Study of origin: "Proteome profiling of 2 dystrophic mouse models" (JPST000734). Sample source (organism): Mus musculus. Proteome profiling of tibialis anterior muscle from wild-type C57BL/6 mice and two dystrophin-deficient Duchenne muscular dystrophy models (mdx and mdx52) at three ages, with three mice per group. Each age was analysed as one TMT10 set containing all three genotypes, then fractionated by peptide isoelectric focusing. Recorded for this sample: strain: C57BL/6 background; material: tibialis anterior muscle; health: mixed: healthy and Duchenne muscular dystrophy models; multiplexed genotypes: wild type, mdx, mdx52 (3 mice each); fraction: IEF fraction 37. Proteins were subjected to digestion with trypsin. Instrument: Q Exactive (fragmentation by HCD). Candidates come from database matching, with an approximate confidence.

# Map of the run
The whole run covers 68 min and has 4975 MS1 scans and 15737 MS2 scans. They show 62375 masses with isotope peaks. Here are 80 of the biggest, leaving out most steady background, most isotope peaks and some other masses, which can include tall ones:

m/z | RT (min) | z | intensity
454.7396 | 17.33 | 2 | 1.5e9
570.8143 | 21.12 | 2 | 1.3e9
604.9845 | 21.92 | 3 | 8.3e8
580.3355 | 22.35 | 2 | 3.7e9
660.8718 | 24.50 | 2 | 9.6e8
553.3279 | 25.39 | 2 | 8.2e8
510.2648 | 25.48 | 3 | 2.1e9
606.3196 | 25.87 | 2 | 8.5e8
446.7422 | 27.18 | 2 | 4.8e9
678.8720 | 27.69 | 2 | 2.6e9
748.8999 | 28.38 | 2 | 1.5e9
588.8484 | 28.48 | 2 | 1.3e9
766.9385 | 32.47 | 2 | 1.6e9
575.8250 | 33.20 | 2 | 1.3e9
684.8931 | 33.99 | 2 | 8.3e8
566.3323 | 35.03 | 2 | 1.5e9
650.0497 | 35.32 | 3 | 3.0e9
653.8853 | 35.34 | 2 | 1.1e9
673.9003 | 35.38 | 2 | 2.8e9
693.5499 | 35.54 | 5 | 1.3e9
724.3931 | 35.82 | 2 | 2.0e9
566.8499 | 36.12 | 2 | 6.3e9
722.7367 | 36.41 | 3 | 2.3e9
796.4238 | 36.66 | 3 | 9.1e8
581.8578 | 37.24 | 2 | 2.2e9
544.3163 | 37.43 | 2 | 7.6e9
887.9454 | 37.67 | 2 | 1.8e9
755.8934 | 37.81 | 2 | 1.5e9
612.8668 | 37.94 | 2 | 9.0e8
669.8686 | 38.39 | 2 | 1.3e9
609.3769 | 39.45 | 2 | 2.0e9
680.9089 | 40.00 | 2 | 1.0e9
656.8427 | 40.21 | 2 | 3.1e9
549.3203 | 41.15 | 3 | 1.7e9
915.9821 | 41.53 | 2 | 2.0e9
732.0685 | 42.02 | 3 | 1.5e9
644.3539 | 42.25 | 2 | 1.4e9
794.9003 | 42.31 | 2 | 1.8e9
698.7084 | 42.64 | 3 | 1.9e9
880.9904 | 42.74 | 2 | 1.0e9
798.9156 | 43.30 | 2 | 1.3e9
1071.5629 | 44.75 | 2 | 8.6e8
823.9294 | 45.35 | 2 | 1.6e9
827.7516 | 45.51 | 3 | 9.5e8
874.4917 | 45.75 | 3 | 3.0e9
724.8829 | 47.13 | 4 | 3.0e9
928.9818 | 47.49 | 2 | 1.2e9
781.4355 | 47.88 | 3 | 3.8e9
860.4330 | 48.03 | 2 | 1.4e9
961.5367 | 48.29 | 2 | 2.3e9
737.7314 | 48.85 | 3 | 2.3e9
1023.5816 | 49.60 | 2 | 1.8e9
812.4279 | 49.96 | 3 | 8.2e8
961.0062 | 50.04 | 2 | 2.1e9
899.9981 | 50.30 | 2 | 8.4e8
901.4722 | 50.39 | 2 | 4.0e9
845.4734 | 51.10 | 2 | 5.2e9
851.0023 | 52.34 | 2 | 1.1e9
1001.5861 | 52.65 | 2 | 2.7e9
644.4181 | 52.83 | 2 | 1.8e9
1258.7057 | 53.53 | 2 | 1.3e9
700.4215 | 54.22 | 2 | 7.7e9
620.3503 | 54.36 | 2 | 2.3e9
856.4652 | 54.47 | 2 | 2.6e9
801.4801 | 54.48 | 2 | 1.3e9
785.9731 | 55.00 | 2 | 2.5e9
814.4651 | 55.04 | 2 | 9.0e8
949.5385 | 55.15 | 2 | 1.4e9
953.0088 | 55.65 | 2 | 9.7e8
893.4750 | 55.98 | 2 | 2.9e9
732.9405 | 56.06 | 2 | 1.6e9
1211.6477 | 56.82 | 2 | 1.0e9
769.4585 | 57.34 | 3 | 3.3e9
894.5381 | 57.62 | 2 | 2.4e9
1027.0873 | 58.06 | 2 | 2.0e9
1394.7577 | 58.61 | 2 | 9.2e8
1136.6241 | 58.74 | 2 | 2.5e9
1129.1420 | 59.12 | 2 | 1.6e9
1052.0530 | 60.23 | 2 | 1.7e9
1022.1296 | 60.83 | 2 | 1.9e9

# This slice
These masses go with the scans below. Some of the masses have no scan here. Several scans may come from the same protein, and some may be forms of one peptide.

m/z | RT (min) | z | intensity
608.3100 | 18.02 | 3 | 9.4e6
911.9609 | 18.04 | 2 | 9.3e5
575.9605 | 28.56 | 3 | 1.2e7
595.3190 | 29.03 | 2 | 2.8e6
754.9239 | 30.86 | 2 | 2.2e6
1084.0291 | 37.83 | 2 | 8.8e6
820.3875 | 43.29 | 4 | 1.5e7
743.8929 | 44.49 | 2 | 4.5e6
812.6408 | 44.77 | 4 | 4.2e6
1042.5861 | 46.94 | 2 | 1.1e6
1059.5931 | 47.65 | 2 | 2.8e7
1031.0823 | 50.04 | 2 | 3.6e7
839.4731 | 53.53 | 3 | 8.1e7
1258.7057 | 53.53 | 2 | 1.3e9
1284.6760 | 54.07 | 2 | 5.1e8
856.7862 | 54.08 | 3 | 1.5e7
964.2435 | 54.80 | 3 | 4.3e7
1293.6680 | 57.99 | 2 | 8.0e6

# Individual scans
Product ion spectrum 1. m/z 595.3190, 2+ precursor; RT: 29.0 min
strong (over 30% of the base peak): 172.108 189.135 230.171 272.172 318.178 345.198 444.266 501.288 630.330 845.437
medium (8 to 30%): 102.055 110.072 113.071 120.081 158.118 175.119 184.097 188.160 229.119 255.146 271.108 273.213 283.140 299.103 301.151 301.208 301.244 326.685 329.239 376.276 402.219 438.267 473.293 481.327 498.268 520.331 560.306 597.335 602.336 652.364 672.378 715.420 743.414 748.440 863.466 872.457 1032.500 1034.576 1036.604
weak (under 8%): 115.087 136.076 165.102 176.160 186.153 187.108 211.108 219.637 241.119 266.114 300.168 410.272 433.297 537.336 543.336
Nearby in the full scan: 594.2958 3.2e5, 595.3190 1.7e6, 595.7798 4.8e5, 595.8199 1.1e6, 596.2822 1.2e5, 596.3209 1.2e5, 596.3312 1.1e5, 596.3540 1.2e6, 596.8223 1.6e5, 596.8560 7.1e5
Annotation: 175.119 = y1+ +R | 318.178 = y2+ +E[+14.0157] | 560.306 = y4+ +IE | 845.437 = y7+ +GVE | 345.198 = b1+ +[+229.1629]-D | 402.219 = b2+ +G | 501.288 = b3+ +V | 630.330 = b4+ +E | 743.414 = b5+ +I | 872.457 = b6+ +E | 300.168 = y2-H2O+ | 301.151 = y2-NH3+ | 473.293 = a3+ | 602.336 = a4+ | 715.420 = a5+ | 102.055 = Imm-E | 230.171 = tag ion
Putative peptide: [+229.1629]-DGVEIEE[+14.0157]R - 65% / [+229.1629]-DGVEIEER[+14.0157] - 20%
The fragments leave the site open.
From: Titin (Ttn, A2ASS6)

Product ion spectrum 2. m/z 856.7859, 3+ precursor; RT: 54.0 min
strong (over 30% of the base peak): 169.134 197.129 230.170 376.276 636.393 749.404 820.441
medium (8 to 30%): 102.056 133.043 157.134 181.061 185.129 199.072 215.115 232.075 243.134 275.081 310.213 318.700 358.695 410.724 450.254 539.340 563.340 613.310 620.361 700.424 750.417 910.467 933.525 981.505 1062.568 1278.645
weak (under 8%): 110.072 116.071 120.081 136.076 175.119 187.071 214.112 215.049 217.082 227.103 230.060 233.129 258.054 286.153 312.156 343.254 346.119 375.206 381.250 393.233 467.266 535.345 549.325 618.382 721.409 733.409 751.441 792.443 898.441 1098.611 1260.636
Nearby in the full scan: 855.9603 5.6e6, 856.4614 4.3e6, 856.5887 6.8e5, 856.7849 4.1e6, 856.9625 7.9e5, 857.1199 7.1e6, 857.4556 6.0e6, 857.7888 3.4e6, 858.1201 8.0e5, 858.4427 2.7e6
Annotation: 376.276 = y1+ +K[+229.1629] | 539.340 = y2+ +Y | 636.393 = y3+ +P | 318.700 = y3++ | 910.467 = y5+ +C[+57.0215]N | 981.505 = y6+ +A | 393.233 = b1+ +[+229.1629]-Y | 450.254 = b2+ +G | 563.340 = b3+ +I | 620.361 = b4+ +G | 749.404 = b5+ +E | 820.441 = b6+ +A | 933.525 = b7+ +L | 1062.568 = b8+ +E | 1278.645 = b10+ +SE | 618.382 = y3-H2O+ | 733.409 = y4-NH3+ | 1260.636 = b10-H2O+ | 535.345 = a3+ | 721.409 = a5+ | 792.443 = a6+ | 157.134 = AL-CO internal | 169.134 = PV-CO internal | 185.129 = AL internal | 187.071 = GE internal | 197.129 = PV internal | 199.072 = ES-H2O internal | 217.082 = ES internal | 227.103 = EP internal | 232.075 = AC[+57.0215] internal | 243.134 = LE internal | 275.081 = C[+57.0215]N internal | 310.213 = PVI internal | 346.119 = AC[+57.0215]N internal | 381.250 = PVIA internal | 102.056 = Imm-E | 133.043 = Imm-C(cam) | 136.076 = Imm-Y | 230.170 = tag ion
Putative peptide: [+229.1629]-YGIGEALESEPVIAC[+57.0215]NPYK[+229.1629] - 99%
From: Titin (Ttn, A2ASS6)

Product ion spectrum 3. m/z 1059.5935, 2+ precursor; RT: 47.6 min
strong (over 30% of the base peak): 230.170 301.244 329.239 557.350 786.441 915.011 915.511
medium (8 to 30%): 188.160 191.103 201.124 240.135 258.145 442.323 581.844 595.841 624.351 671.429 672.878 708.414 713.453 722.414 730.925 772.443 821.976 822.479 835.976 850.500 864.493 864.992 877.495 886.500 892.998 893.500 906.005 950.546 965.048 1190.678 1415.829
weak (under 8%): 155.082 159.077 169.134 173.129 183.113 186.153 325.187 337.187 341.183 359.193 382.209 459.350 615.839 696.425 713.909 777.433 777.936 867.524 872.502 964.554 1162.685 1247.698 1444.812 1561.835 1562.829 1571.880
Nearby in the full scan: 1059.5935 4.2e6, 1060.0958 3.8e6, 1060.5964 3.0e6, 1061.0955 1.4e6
Annotation: 191.103 = y2+ +TA | 1561.835 = y16+ | 329.239 = b1+ +[+229.1629]-V | 442.323 = b2+ +L | 557.350 = b3+ +D | 713.453 = b4+ +R | 867.524 = b6+ +PG | 1190.678 = b9+ +PPE | 595.841 = b9++ | 1247.698 = b10+ +G | 624.351 = b10++ | 672.878 = b11++ +P | 722.414 = b12++ +V | 1571.880 = b13+ +Q | 786.441 = b13++ | 835.976 = b14++ +V | 886.500 = b15++ +T | 915.011 = b16++ +G | 696.425 = b4-NH3+ | 850.500 = b6-NH3+ | 615.839 = b10-NH3++ | 777.433 = b13-H2O++ | 777.936 = b13-NH3++ | 877.495 = b15-H2O++ | 906.005 = b16-H2O++ | 301.244 = a1+ | 1162.685 = a9+ | 155.082 = PG internal | 159.077 = TG internal | 173.129 = VT-CO internal | 183.113 = VT-H2O internal | 201.124 = VT internal | 240.135 = VTG-H2O internal | 258.145 = VTG internal | 325.187 = PVQ internal | 359.193 = TGVT internal | 382.209 = GPVQ internal | 230.170 = tag ion | 915.511 = b16++ iso1 | 1562.829 = y16+ iso1
Putative peptide: [+229.1629]-VLDRPGPPEGPVQVTGVTA - 99%
From: Titin (Ttn, A2ASS6)

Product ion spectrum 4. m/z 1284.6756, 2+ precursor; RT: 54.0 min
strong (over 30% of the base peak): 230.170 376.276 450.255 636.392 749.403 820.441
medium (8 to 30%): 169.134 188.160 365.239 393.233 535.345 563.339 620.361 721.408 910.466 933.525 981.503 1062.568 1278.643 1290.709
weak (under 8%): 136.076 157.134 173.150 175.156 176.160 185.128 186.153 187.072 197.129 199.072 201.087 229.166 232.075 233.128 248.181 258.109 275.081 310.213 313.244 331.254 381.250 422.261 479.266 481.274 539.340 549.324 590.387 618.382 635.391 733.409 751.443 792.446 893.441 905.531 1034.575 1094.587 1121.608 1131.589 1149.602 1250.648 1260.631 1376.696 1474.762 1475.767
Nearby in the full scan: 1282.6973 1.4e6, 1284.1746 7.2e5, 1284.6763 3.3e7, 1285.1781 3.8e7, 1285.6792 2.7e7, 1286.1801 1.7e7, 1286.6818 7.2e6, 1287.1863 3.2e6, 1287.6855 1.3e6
Same neutral mass as scan 2, at another charge and at about the same time. Recurring here: that scan's b7+, b8+, b10+, y1+, y2+, y3+, y5+ and y6+.
Annotation: 376.276 = y1+ +K[+229.1629] | 539.340 = y2+ +Y | 636.392 = y3+ +P | 910.466 = y5+ +C[+57.0215]N | 981.503 = y6+ +A | 1094.587 = y7+ +I | 1290.709 = y9+ +PV | 393.233 = b1+ +[+229.1629]-Y | 450.255 = b2+ +G | 563.339 = b3+ +I | 620.361 = b4+ +G | 749.403 = b5+ +E | 820.441 = b6+ +A | 933.525 = b7+ +L | 1062.568 = b8+ +E | 1149.602 = b9+ +S | 1278.643 = b10+ +E | 1474.762 = b12+ +PV | 618.382 = y3-H2O+ | 733.409 = y4-NH3+ | 893.441 = y5-NH3+ | 1131.589 = b9-H2O+ | 1260.631 = b10-H2O+ | 365.239 = a1+ | 422.261 = a2+ | 535.345 = a3+ | 721.408 = a5+ | 792.446 = a6+ | 905.531 = a7+ | 1034.575 = a8+ | 1121.608 = a9+ | 1250.648 = a10+ | 157.134 = AL-CO internal | 169.134 = PV-CO internal | 185.128 = AL internal | 187.072 = GE internal | 197.129 = PV internal | 201.087 = EA internal | 232.075 = AC[+57.0215] internal | 258.109 = GEA internal | 275.081 = C[+57.0215]N internal | 310.213 = PVI internal | 381.250 = PVIA internal | 136.076 = Imm-Y | 230.170 = tag ion | 1475.767 = b12+ iso1
Putative peptide: [+229.1629]-YGIGEALESEPVIAC[+57.0215]NPYK[+229.1629] - 99%
From: Titin (Ttn, A2ASS6)

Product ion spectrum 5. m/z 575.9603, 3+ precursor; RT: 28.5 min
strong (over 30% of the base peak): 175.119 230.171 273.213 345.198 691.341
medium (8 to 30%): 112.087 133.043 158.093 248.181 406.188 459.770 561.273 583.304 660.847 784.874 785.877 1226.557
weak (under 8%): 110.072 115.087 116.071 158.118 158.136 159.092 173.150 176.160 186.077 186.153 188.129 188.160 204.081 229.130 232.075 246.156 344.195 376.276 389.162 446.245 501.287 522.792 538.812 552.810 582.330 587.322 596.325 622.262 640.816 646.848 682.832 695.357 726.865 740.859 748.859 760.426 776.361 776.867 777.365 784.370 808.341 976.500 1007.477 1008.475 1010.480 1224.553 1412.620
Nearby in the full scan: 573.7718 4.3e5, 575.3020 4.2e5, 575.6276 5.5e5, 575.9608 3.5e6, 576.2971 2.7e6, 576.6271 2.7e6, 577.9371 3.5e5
Annotation: 175.119 = y1+ +R | 246.156 = y2+ +A | 406.188 = y3+ +C[+57.0215] | 622.262 = y5+ +SE | 808.341 = y6+ +W | 583.304 = y7++ +K[+229.1629] | 640.816 = y8++ +D | 691.341 = y9++ +T | 345.198 = b1+ +[+229.1629]-N[+0.9840] | 446.245 = b2+ +T | 561.273 = b3+ +D | 459.770 = b4++ +K[+229.1629] | 552.810 = b5++ +W | 596.325 = b6++ +S | 660.847 = b7++ +E | 740.859 = b8++ +C[+57.0215] | 158.093 = y1-NH3+ | 229.130 = y2-NH3+ | 389.162 = y3-NH3+ | 682.832 = y9-NH3++ | 587.322 = b6-H2O++ | 204.081 = C[+57.0215]A-CO internal | 232.075 = C[+57.0215]A internal | 112.087 = Imm-R-NH3 | 133.043 = Imm-C(cam) | 159.092 = Imm-W | 230.171 = tag ion
Putative peptide: [+229.1629]-N[+0.9840]TDK[+229.1629]WSEC[+57.0215]AR - 99%
From: Titin (Ttn, A2ASS6)

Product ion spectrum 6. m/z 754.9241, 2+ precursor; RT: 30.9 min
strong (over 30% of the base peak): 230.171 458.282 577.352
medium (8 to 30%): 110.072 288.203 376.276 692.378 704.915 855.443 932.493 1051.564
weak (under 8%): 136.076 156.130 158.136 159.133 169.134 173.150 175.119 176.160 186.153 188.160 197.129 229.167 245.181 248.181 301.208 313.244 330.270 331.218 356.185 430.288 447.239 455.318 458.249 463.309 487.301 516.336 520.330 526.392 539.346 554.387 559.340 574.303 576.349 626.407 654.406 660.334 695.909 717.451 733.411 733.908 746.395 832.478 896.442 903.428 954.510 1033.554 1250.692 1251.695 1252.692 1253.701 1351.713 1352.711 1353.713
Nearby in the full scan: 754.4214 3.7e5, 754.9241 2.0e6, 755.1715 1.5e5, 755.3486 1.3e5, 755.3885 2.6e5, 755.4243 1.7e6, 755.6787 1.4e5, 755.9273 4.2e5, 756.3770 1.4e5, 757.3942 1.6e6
Annotation: 376.276 = y1+ +K[+229.1629] | 463.309 = y2+ +S | 520.330 = y3+ +G | 577.352 = y4+ +G | 692.378 = y5+ +D | 855.443 = y6+ +Y | 954.510 = y7+ +V | 1051.564 = y8+ +P | 458.282 = b1+ +[+229.1629]-K[+100.0160] | 654.406 = b3+ +PV | 932.493 = b5+ +YD | 559.340 = y4-H2O+ | 1033.554 = y8-H2O+ | 430.288 = a1+ | 626.407 = a3+ | 169.134 = PV-CO internal | 197.129 = PV internal | 136.076 = Imm-Y | 230.171 = tag ion
Putative peptide: [+229.1629]-K[+100.0160]PVYDGGSK[+229.1629] - 90%
From: Titin (Ttn, A2ASS6)

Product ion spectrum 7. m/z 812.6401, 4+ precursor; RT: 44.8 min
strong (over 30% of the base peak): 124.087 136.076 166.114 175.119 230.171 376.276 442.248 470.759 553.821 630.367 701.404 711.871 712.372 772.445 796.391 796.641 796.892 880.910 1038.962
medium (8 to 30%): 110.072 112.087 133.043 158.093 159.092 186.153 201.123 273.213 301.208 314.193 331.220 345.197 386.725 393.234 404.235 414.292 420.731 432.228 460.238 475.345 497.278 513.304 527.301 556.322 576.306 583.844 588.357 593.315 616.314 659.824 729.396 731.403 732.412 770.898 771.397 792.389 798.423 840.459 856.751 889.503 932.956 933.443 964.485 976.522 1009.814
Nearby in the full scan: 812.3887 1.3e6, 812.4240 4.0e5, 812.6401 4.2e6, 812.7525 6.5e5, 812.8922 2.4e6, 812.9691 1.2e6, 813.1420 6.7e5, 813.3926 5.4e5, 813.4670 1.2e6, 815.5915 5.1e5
Annotation: 175.119 = y1+ +R | 331.220 = y2+ +R | 166.114 = y2++ | 497.278 = y8++ | 553.821 = y9++ +I | 711.871 = y13++ | 932.956 = y17++ | 345.197 = b1+ +[+229.1629]-D | 432.228 = b2+ +S | 158.093 = y1-NH3+ | 314.193 = y2-NH3+ | 442.248 = y3-H2O+ | 556.322 = y4-NH3+ | 976.522 = y8-NH3+ | 616.314 = b4-CH4SO+ | 729.396 = b5-CH4SO+ | 404.235 = a2+ | 796.391 = prec-CH4SO++++ | 112.087 = Imm-R-NH3 | 133.043 = Imm-C(cam) | 136.076 = Imm-Y | 159.092 = Imm-W | 230.171 = tag ion | 712.372 = y13++ iso1 | 796.641 = prec-CH4SO++++ iso1 | 796.892 = prec-CH4SO++++ iso2
Putative peptide: [+229.1629]-DSM[+15.9949]TLC[+57.0215]WSRPETDGGSDISGYIIERR isolated at M+1 - 85% / [+229.1629]-DSMTLC[+57.0215]W[+15.9949]SRPETDGGSDISGYIIERR isolated at M+1 - 5%
The fragments leave the site open.
From: Titin (Ttn, A2ASS6)

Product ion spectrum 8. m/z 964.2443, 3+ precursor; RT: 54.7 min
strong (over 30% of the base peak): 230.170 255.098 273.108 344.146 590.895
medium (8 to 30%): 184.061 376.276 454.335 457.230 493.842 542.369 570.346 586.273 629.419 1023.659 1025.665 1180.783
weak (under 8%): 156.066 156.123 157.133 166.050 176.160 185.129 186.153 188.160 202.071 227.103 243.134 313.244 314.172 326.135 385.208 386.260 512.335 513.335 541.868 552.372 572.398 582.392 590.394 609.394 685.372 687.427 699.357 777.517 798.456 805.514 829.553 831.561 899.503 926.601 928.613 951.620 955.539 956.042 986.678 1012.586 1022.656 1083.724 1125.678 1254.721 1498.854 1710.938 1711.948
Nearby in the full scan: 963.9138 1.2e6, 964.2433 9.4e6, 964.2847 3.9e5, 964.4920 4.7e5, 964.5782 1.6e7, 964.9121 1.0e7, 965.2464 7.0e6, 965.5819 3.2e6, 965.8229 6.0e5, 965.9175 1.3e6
Annotation: 376.276 = y1+ +K[+229.1629] | 572.398 = y3+ +PV | 629.419 = y4+ +G | 986.678 = y5+ +K[+229.1629] | 493.842 = y5++ | 1083.724 = y6+ +P | 542.369 = y6++ | 1180.783 = y7+ +P | 590.895 = y7++ | 1498.854 = b11+ | 798.456 = b12++ +P | 1710.938 = b13+ +D | 314.172 = AIE internal | 385.208 = AAIE internal | 457.230 = LDK[+100.0160] internal | 552.372 = PPK[+229.1629] internal | 609.394 = PPK[+229.1629]G internal | 805.514 = PPK[+229.1629]GPV internal | 230.170 = tag ion | 1711.948 = b13+ iso1
Putative peptide: [+229.1629]-TAAIEIITLDK[+100.0160]PDPPK[+229.1629]GPVK[+229.1629] - 35%
From: Titin (Ttn, A2ASS6), if the peptide is right

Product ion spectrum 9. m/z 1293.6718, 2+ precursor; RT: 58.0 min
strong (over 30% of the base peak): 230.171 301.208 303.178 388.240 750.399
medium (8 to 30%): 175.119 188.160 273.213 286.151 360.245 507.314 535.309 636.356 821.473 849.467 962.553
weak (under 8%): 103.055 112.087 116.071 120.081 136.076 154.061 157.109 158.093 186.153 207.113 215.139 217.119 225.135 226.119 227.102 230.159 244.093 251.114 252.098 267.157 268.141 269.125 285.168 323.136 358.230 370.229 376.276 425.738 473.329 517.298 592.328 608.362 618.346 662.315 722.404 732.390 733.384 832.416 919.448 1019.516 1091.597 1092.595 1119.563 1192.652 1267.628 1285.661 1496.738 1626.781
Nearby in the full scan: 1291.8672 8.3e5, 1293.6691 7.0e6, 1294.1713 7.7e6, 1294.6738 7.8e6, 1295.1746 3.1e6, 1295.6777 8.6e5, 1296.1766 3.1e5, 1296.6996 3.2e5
Annotation: 175.119 = y1+ +R | 303.178 = y2+ +Q | 662.315 = y5+ +TE[+14.0157]D | 832.416 = y7+ +GL | 919.448 = y8+ +S | 1119.563 = y10+ +TV | 301.208 = b1+ +[+229.1629]-A | 388.240 = b2+ +S | 535.309 = b3+ +F | 636.356 = b4+ +T | 750.399 = b5+ +N | 849.467 = b6+ +V | 962.553 = b7+ +I | 1091.597 = b8+ +E | 1192.652 = b9+ +T | 157.109 = y1-H2O+ | 158.093 = y1-NH3+ | 285.168 = y2-H2O+ | 286.151 = y2-NH3+ | 370.229 = b2-H2O+ | 517.298 = b3-H2O+ | 618.346 = b4-H2O+ | 732.390 = b5-H2O+ | 273.213 = a1+ | 360.245 = a2+ | 507.314 = a3+ | 608.362 = a4+ | 722.404 = a5+ | 821.473 = a6+ | 215.139 = LT internal | 244.093 = DQ internal | 112.087 = Imm-R-NH3 | 120.081 = Imm-F | 230.171 = tag ion | 1092.595 = b8+ iso1
Putative peptide: [+229.1629]-ASFTNVIETQFTVSGLTE[+14.0157]DQR - 70% / [+229.1629]-ASFTNVIETQFTVSGLTED[+14.0157]QR - 15%
The fragments leave the site open.
From: Titin (Ttn, A2ASS6)

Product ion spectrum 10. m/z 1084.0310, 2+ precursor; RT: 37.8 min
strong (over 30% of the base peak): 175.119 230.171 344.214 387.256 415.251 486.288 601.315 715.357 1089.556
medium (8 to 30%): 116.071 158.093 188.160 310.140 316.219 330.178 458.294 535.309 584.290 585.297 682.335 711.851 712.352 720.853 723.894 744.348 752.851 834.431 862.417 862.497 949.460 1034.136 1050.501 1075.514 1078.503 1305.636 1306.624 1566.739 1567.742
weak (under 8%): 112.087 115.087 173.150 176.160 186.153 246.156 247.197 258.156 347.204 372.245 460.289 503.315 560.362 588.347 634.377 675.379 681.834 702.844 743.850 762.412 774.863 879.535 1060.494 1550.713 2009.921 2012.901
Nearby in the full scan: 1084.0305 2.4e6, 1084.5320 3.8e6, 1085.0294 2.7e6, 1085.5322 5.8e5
Annotation: 175.119 = y1+ +R | 246.156 = y2+ +A | 347.204 = y3+ +T | 460.289 = y4+ +I | 588.347 = y6+ +GA | 675.379 = y7+ +S | 762.412 = y8+ +S | 1089.556 = y11+ +PSE[+14.0157] | 1305.636 = y13+ +SE | 1566.739 = y15+ +NF | 344.214 = b1+ +[+229.1629]-N | 415.251 = b2+ +A | 486.288 = b3+ +A | 601.315 = b4+ +D | 715.357 = b5+ +N | 949.460 = b7+ +FS | 1078.503 = b8+ +E | 158.093 = y1-NH3+ | 330.178 = y3-NH3+ | 774.863 = y15-H2O++ | 584.290 = b4-NH3+ | 1060.494 = b8-H2O+ | 316.219 = a1+ | 387.256 = a2+ | 458.294 = a3+ | 1050.501 = a8+ | 1075.514 = prec-NH3++ | 112.087 = Imm-R-NH3 | 230.171 = tag ion | 1567.742 = y15+ iso1
Putative peptide: [+229.1629]-NAADNFSEPSE[+14.0157]SSGAITAR - 85%
From: Titin (Ttn, A2ASS6)

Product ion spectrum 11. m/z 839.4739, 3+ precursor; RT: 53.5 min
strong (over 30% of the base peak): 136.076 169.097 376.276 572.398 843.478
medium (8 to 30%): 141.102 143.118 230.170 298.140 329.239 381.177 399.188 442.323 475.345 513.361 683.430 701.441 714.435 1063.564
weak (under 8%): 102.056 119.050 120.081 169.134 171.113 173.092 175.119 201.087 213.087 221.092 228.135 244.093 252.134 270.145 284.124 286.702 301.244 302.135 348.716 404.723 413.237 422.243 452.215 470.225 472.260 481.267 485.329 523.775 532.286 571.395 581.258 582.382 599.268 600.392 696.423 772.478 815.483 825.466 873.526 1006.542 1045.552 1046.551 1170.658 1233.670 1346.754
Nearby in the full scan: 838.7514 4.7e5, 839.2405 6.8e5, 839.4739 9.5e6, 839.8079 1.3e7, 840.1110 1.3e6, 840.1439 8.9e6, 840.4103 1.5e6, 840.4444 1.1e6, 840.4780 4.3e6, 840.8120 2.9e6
Annotation: 376.276 = y1+ +K[+229.1629] | 475.345 = y2+ +V | 572.398 = y3+ +P | 286.702 = y3++ | 701.441 = y4+ +E | 772.478 = y5+ +A | 873.526 = y6+ +T | 1170.658 = y9+ +PAE | 329.239 = b1+ +[+229.1629]-V | 442.323 = b2+ +L | 513.361 = b3+ +A | 600.392 = b4+ +S | 714.435 = b5+ +N | 843.478 = b6+ +E | 1006.542 = b7+ +Y | 1063.564 = b8+ +G | 1233.670 = b10+ +IG | 1346.754 = b11+ +L | 683.430 = y4-H2O+ | 582.382 = b4-H2O+ | 696.423 = b5-H2O+ | 825.466 = b6-H2O+ | 1045.552 = b8-H2O+ | 301.244 = a1+ | 815.483 = a6+ | 141.102 = PA-CO internal | 143.118 = GI-CO internal | 169.097 = PA internal | 171.113 = GI internal | 173.092 = TA internal | 201.087 = AE internal | 221.092 = YG internal | 228.135 = GIG internal | 244.093 = NE internal | 284.124 = AET-H2O internal | 298.140 = PAE internal | 302.135 = AET internal | 399.188 = PAET internal | 470.225 = PAETA internal | 599.268 = PAETAE internal | 102.056 = Imm-E | 136.076 = Imm-Y | 230.170 = tag ion | 1046.551 = b8-H2O+ iso1
Putative peptide: [+229.1629]-VLASNEYGIGLPAETAEPVK[+229.1629] - 99%
From: Titin (Ttn, A2ASS6)

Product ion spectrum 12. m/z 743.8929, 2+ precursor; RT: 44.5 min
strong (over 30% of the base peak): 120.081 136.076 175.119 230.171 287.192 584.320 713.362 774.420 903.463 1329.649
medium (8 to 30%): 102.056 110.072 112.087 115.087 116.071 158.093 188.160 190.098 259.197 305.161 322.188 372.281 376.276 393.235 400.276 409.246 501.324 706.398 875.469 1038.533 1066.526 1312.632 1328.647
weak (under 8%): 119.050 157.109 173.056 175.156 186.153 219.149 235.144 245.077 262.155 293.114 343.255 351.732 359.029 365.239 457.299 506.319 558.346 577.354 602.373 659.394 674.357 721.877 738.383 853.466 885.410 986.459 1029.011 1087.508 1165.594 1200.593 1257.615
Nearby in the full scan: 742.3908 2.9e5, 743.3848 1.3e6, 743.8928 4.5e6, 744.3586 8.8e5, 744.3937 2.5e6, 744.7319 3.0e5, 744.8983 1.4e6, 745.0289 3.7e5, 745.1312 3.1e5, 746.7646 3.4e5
Annotation: 175.119 = y1+ +R | 322.188 = y2+ +F | 584.320 = y4+ +YV | 713.362 = y5+ +E | 885.410 = y7+ +GD | 986.459 = y8+ +T | 1087.508 = y9+ +T | 1200.593 = y10+ +L | 287.192 = b1+ +[+229.1629]-G | 400.276 = b2+ +L | 501.324 = b3+ +T | 602.373 = b4+ +T | 659.394 = b5+ +G | 774.420 = b6+ +D | 903.463 = b7+ +E | 1066.526 = b8+ +Y | 1165.594 = b9+ +V | 157.109 = y1-H2O+ | 158.093 = y1-NH3+ | 305.161 = y2-NH3+ | 259.197 = a1+ | 372.281 = a2+ | 875.469 = a7+ | 1038.533 = a8+ | 173.056 = GD internal | 245.077 = DE internal | 293.114 = EY internal | 102.056 = Imm-E | 112.087 = Imm-R-NH3 | 120.081 = Imm-F | 136.076 = Imm-Y | 230.171 = tag ion
Putative peptide: [+229.1629]-GLTTGDEYVFR - 99%
From: Titin (Ttn, A2ASS6)

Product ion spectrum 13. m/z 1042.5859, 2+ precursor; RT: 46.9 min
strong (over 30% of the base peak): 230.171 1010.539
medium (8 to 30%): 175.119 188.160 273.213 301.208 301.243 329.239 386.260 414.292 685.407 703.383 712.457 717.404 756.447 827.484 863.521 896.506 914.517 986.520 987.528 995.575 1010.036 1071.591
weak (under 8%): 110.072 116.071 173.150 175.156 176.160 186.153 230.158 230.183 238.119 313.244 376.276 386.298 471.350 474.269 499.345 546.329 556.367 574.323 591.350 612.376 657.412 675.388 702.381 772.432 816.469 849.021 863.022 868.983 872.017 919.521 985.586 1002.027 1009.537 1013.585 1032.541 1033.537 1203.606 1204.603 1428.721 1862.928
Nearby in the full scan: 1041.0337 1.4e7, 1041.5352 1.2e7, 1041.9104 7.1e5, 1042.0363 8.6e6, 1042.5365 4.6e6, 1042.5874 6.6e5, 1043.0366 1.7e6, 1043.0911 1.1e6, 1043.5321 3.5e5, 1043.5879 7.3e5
Annotation: 717.404 = y4+ | 816.469 = y5+ +V | 1071.591 = y8+ +PGT | 329.239 = b1+ +[+229.1629]-V | 386.260 = b2+ +G | 499.345 = b3+ +L | 556.367 = b4+ +G | 685.407 = b5+ +E | 756.447 = b6+ +A | 827.484 = b7+ +A | 914.517 = b8+ +S | 1013.585 = b9+ +V | 863.022 = b14++ | 896.506 = b8-H2O+ | 995.575 = b9-H2O+ | 301.243 = a1+ | 471.350 = a3+ | 657.412 = a5+ | 985.586 = a9+ | 712.457 = PGTVK[+229.1629] internal | 230.171 = tag ion
Putative peptide: [+229.1629]-VGLGEAASVPGTVK[+229.1629]PED - 99%
From: Titin (Ttn, A2ASS6)

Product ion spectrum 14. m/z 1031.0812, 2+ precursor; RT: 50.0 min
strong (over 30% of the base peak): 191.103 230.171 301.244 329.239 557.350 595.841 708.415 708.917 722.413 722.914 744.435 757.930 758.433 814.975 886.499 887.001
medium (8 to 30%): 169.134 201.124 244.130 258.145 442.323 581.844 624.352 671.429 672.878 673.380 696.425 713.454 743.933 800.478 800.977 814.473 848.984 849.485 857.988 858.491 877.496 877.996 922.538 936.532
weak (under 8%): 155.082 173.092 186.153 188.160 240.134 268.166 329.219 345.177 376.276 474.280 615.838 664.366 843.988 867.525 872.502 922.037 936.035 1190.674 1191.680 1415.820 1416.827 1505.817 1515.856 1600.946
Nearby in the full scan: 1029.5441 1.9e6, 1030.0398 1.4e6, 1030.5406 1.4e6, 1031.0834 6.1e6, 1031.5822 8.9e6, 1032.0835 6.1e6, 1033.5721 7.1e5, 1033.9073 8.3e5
Annotation: 191.103 = y2+ +TA | 814.473 = y9+ | 329.239 = b1+ +[+229.1629]-V | 442.323 = b2+ +L | 557.350 = b3+ +D | 713.454 = b4+ +R | 867.525 = b6+ +PG | 1190.674 = b9+ +PPE | 595.841 = b9++ | 624.352 = b10++ +G | 672.878 = b11++ +P | 722.413 = b12++ +V | 757.930 = b13++ +A | 857.988 = b15++ +IS | 886.499 = b16++ +G | 936.035 = b17++ +V | 173.092 = y2-H2O+ | 696.425 = b4-NH3+ | 615.838 = b10-NH3++ | 664.366 = b11-NH3++ | 848.984 = b15-H2O++ | 877.496 = b16-H2O++ | 301.244 = a1+ | 155.082 = PG internal | 201.124 = IS internal | 240.134 = ISG-H2O internal | 244.130 = SGV internal | 258.145 = ISG internal | 268.166 = PVA internal | 345.177 = SGVT internal | 230.171 = tag ion | 673.380 = b11++ iso1 | 722.914 = b12++ iso1 | 758.433 = b13++ iso1 | 849.485 = b15-H2O++ iso1 | 858.491 = b15++ iso1 | 877.996 = b16-H2O++ iso1 | 887.001 = b16++ iso1 | 936.532 = b17++ iso1 | 1191.680 = b9+ iso1
Putative peptide: [+229.1629]-VLDRPGPPEGPVAISGVTA - 99%
From: Titin (Ttn, A2ASS6)

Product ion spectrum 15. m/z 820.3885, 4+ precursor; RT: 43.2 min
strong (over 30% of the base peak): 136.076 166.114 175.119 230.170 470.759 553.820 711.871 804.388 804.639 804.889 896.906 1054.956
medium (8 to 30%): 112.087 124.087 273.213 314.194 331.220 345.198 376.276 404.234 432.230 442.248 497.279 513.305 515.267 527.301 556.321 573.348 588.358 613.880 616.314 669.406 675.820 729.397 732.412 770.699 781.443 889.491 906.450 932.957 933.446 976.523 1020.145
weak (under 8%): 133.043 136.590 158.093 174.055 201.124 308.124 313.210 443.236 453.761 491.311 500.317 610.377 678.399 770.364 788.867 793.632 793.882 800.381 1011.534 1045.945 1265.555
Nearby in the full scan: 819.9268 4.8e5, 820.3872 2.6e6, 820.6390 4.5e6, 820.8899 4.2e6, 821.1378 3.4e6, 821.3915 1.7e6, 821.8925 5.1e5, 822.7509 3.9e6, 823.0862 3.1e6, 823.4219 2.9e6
Annotation: 175.119 = y1+ +R | 331.220 = y2+ +R | 166.114 = y2++ | 573.348 = y4+ +IE | 453.761 = y7++ +GYI | 497.279 = y8++ +S | 553.820 = y9++ +I | 711.871 = y13++ | 932.957 = y17++ | 675.820 = y23++++ | 345.198 = b1+ +[+229.1629]-D | 432.230 = b2+ +S | 158.093 = y1-NH3+ | 313.210 = y2-H2O+ | 314.194 = y2-NH3+ | 442.248 = y3-H2O+ | 443.236 = y3-NH3+ | 556.321 = y4-NH3+ | 669.406 = y5-NH3+ | 889.491 = y7-NH3+ | 976.523 = y8-NH3+ | 515.267 = b3-CH4SO+ | 616.314 = b4-CH4SO+ | 729.397 = b5-CH4SO+ | 404.234 = a2+ | 804.388 = prec-CH4SO++++ | 201.124 = IS internal | 308.124 = SGY internal | 112.087 = Imm-R-NH3 | 133.043 = Imm-C(cam) | 136.076 = Imm-Y | 230.170 = tag ion | 804.639 = prec-CH4SO++++ iso1 | 804.889 = prec-CH4SO++++ iso2
Putative peptide: [+229.1629]-DSM[+15.9949]TLC[+57.0215]W[+31.9898]SRPETDGGSDISGYIIERR - 35%
From: Titin (Ttn, A2ASS6), if the peptide is right

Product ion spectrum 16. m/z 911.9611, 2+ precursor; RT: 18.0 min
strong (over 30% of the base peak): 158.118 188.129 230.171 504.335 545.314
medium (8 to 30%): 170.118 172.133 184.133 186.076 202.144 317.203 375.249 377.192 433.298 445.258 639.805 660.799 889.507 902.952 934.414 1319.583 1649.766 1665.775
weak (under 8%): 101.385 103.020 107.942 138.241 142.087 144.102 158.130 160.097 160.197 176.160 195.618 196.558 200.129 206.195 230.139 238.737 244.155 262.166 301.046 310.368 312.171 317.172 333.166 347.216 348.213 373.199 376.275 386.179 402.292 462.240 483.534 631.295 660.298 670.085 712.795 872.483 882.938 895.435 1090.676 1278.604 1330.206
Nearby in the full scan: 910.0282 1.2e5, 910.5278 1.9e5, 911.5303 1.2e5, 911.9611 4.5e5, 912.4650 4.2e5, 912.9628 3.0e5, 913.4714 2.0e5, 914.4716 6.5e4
Annotation: 376.275 = y1+ +K[+229.1629] | 433.298 = y2+ +G | 504.335 = y3+ +A | 889.507 = y6+ +RND | 445.258 = y6++ | 1278.604 = y9+ +NC[+57.0215]D | 639.805 = y9++ | 317.203 = b1+ +[+229.1629]-S | 545.314 = b3+ +ID | 934.414 = b6+ +NC[+57.0215]D | 1319.583 = b9+ +RND | 660.298 = b9++ | 872.483 = y6-NH3+ | 631.295 = y9-NH3++ | 402.292 = a2+ | 902.952 = prec-H2O++ | 386.179 = DRN internal | 230.171 = tag ion
Putative peptide: [+229.1629]-SIDNC[+57.0215]DRNDAGK[+229.1629] - 99%
From: Titin (Ttn, A2ASS6)

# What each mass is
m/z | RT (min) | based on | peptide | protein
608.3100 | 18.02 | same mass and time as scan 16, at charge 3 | [+229.1629]-SIDNC[+57.0215]DRNDAGK[+229.1629] | Ttn
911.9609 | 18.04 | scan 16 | [+229.1629]-SIDNC[+57.0215]DRNDAGK[+229.1629] | Ttn
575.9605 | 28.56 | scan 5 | [+229.1629]-N[+0.9840]TDK[+229.1629]WSEC[+57.0215]AR | Ttn
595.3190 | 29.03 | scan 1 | [+229.1629]-DGVEIEE[+14.0157]R (site uncertain) | Ttn
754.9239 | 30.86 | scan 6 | [+229.1629]-K[+100.0160]PVYDGGSK[+229.1629] | Ttn
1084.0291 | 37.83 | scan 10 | [+229.1629]-NAADNFSEPSE[+14.0157]SSGAITAR | Ttn
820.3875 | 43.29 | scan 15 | [+229.1629]-DSM[+15.9949]TLC[+57.0215]W[+31.9898]SRPETDGGSDISGYIIERR (only a guess) | Ttn, if the peptide is right
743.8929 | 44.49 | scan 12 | [+229.1629]-GLTTGDEYVFR | Ttn
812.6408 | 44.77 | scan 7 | [+229.1629]-DSM[+15.9949]TLC[+57.0215]WSRPETDGGSDISGYIIERR isolated at M+1 (site uncertain) | Ttn
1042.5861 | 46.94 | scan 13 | [+229.1629]-VGLGEAASVPGTVK[+229.1629]PED | Ttn
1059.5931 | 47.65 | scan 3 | [+229.1629]-VLDRPGPPEGPVQVTGVTA | Ttn
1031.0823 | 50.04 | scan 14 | [+229.1629]-VLDRPGPPEGPVAISGVTA | Ttn
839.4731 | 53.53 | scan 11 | [+229.1629]-VLASNEYGIGLPAETAEPVK[+229.1629] | Ttn
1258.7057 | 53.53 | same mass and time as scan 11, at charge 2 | [+229.1629]-VLASNEYGIGLPAETAEPVK[+229.1629] | Ttn
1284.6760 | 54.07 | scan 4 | [+229.1629]-YGIGEALESEPVIAC[+57.0215]NPYK[+229.1629] | Ttn
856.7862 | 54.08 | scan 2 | [+229.1629]-YGIGEALESEPVIAC[+57.0215]NPYK[+229.1629] | Ttn
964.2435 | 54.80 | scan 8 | [+229.1629]-TAAIEIITLDK[+100.0160]PDPPK[+229.1629]GPVK[+229.1629] (only a guess) | Ttn, if the peptide is right
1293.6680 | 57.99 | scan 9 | [+229.1629]-ASFTNVIETQFTVSGLTE[+14.0157]DQR (site uncertain) | Ttn

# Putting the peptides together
- Scans 1, 2, 3, 4, 5, 6, 7, 9, 10, 11, 12, 13, 14 and 16: 13 peptides of Titin (Ttn, A2ASS6). These scans cover residues 24422-24440, 24962-24971, 25359-25379, 25504-25522, 25790-25806, 25870-25881, 26414-26422, 26470-26488, 26671-26689, 27061-27080, 27615-27622, 27786-27811 and 27935-27945 of its 35213 residues. Scans 8 and 15 may belong here too.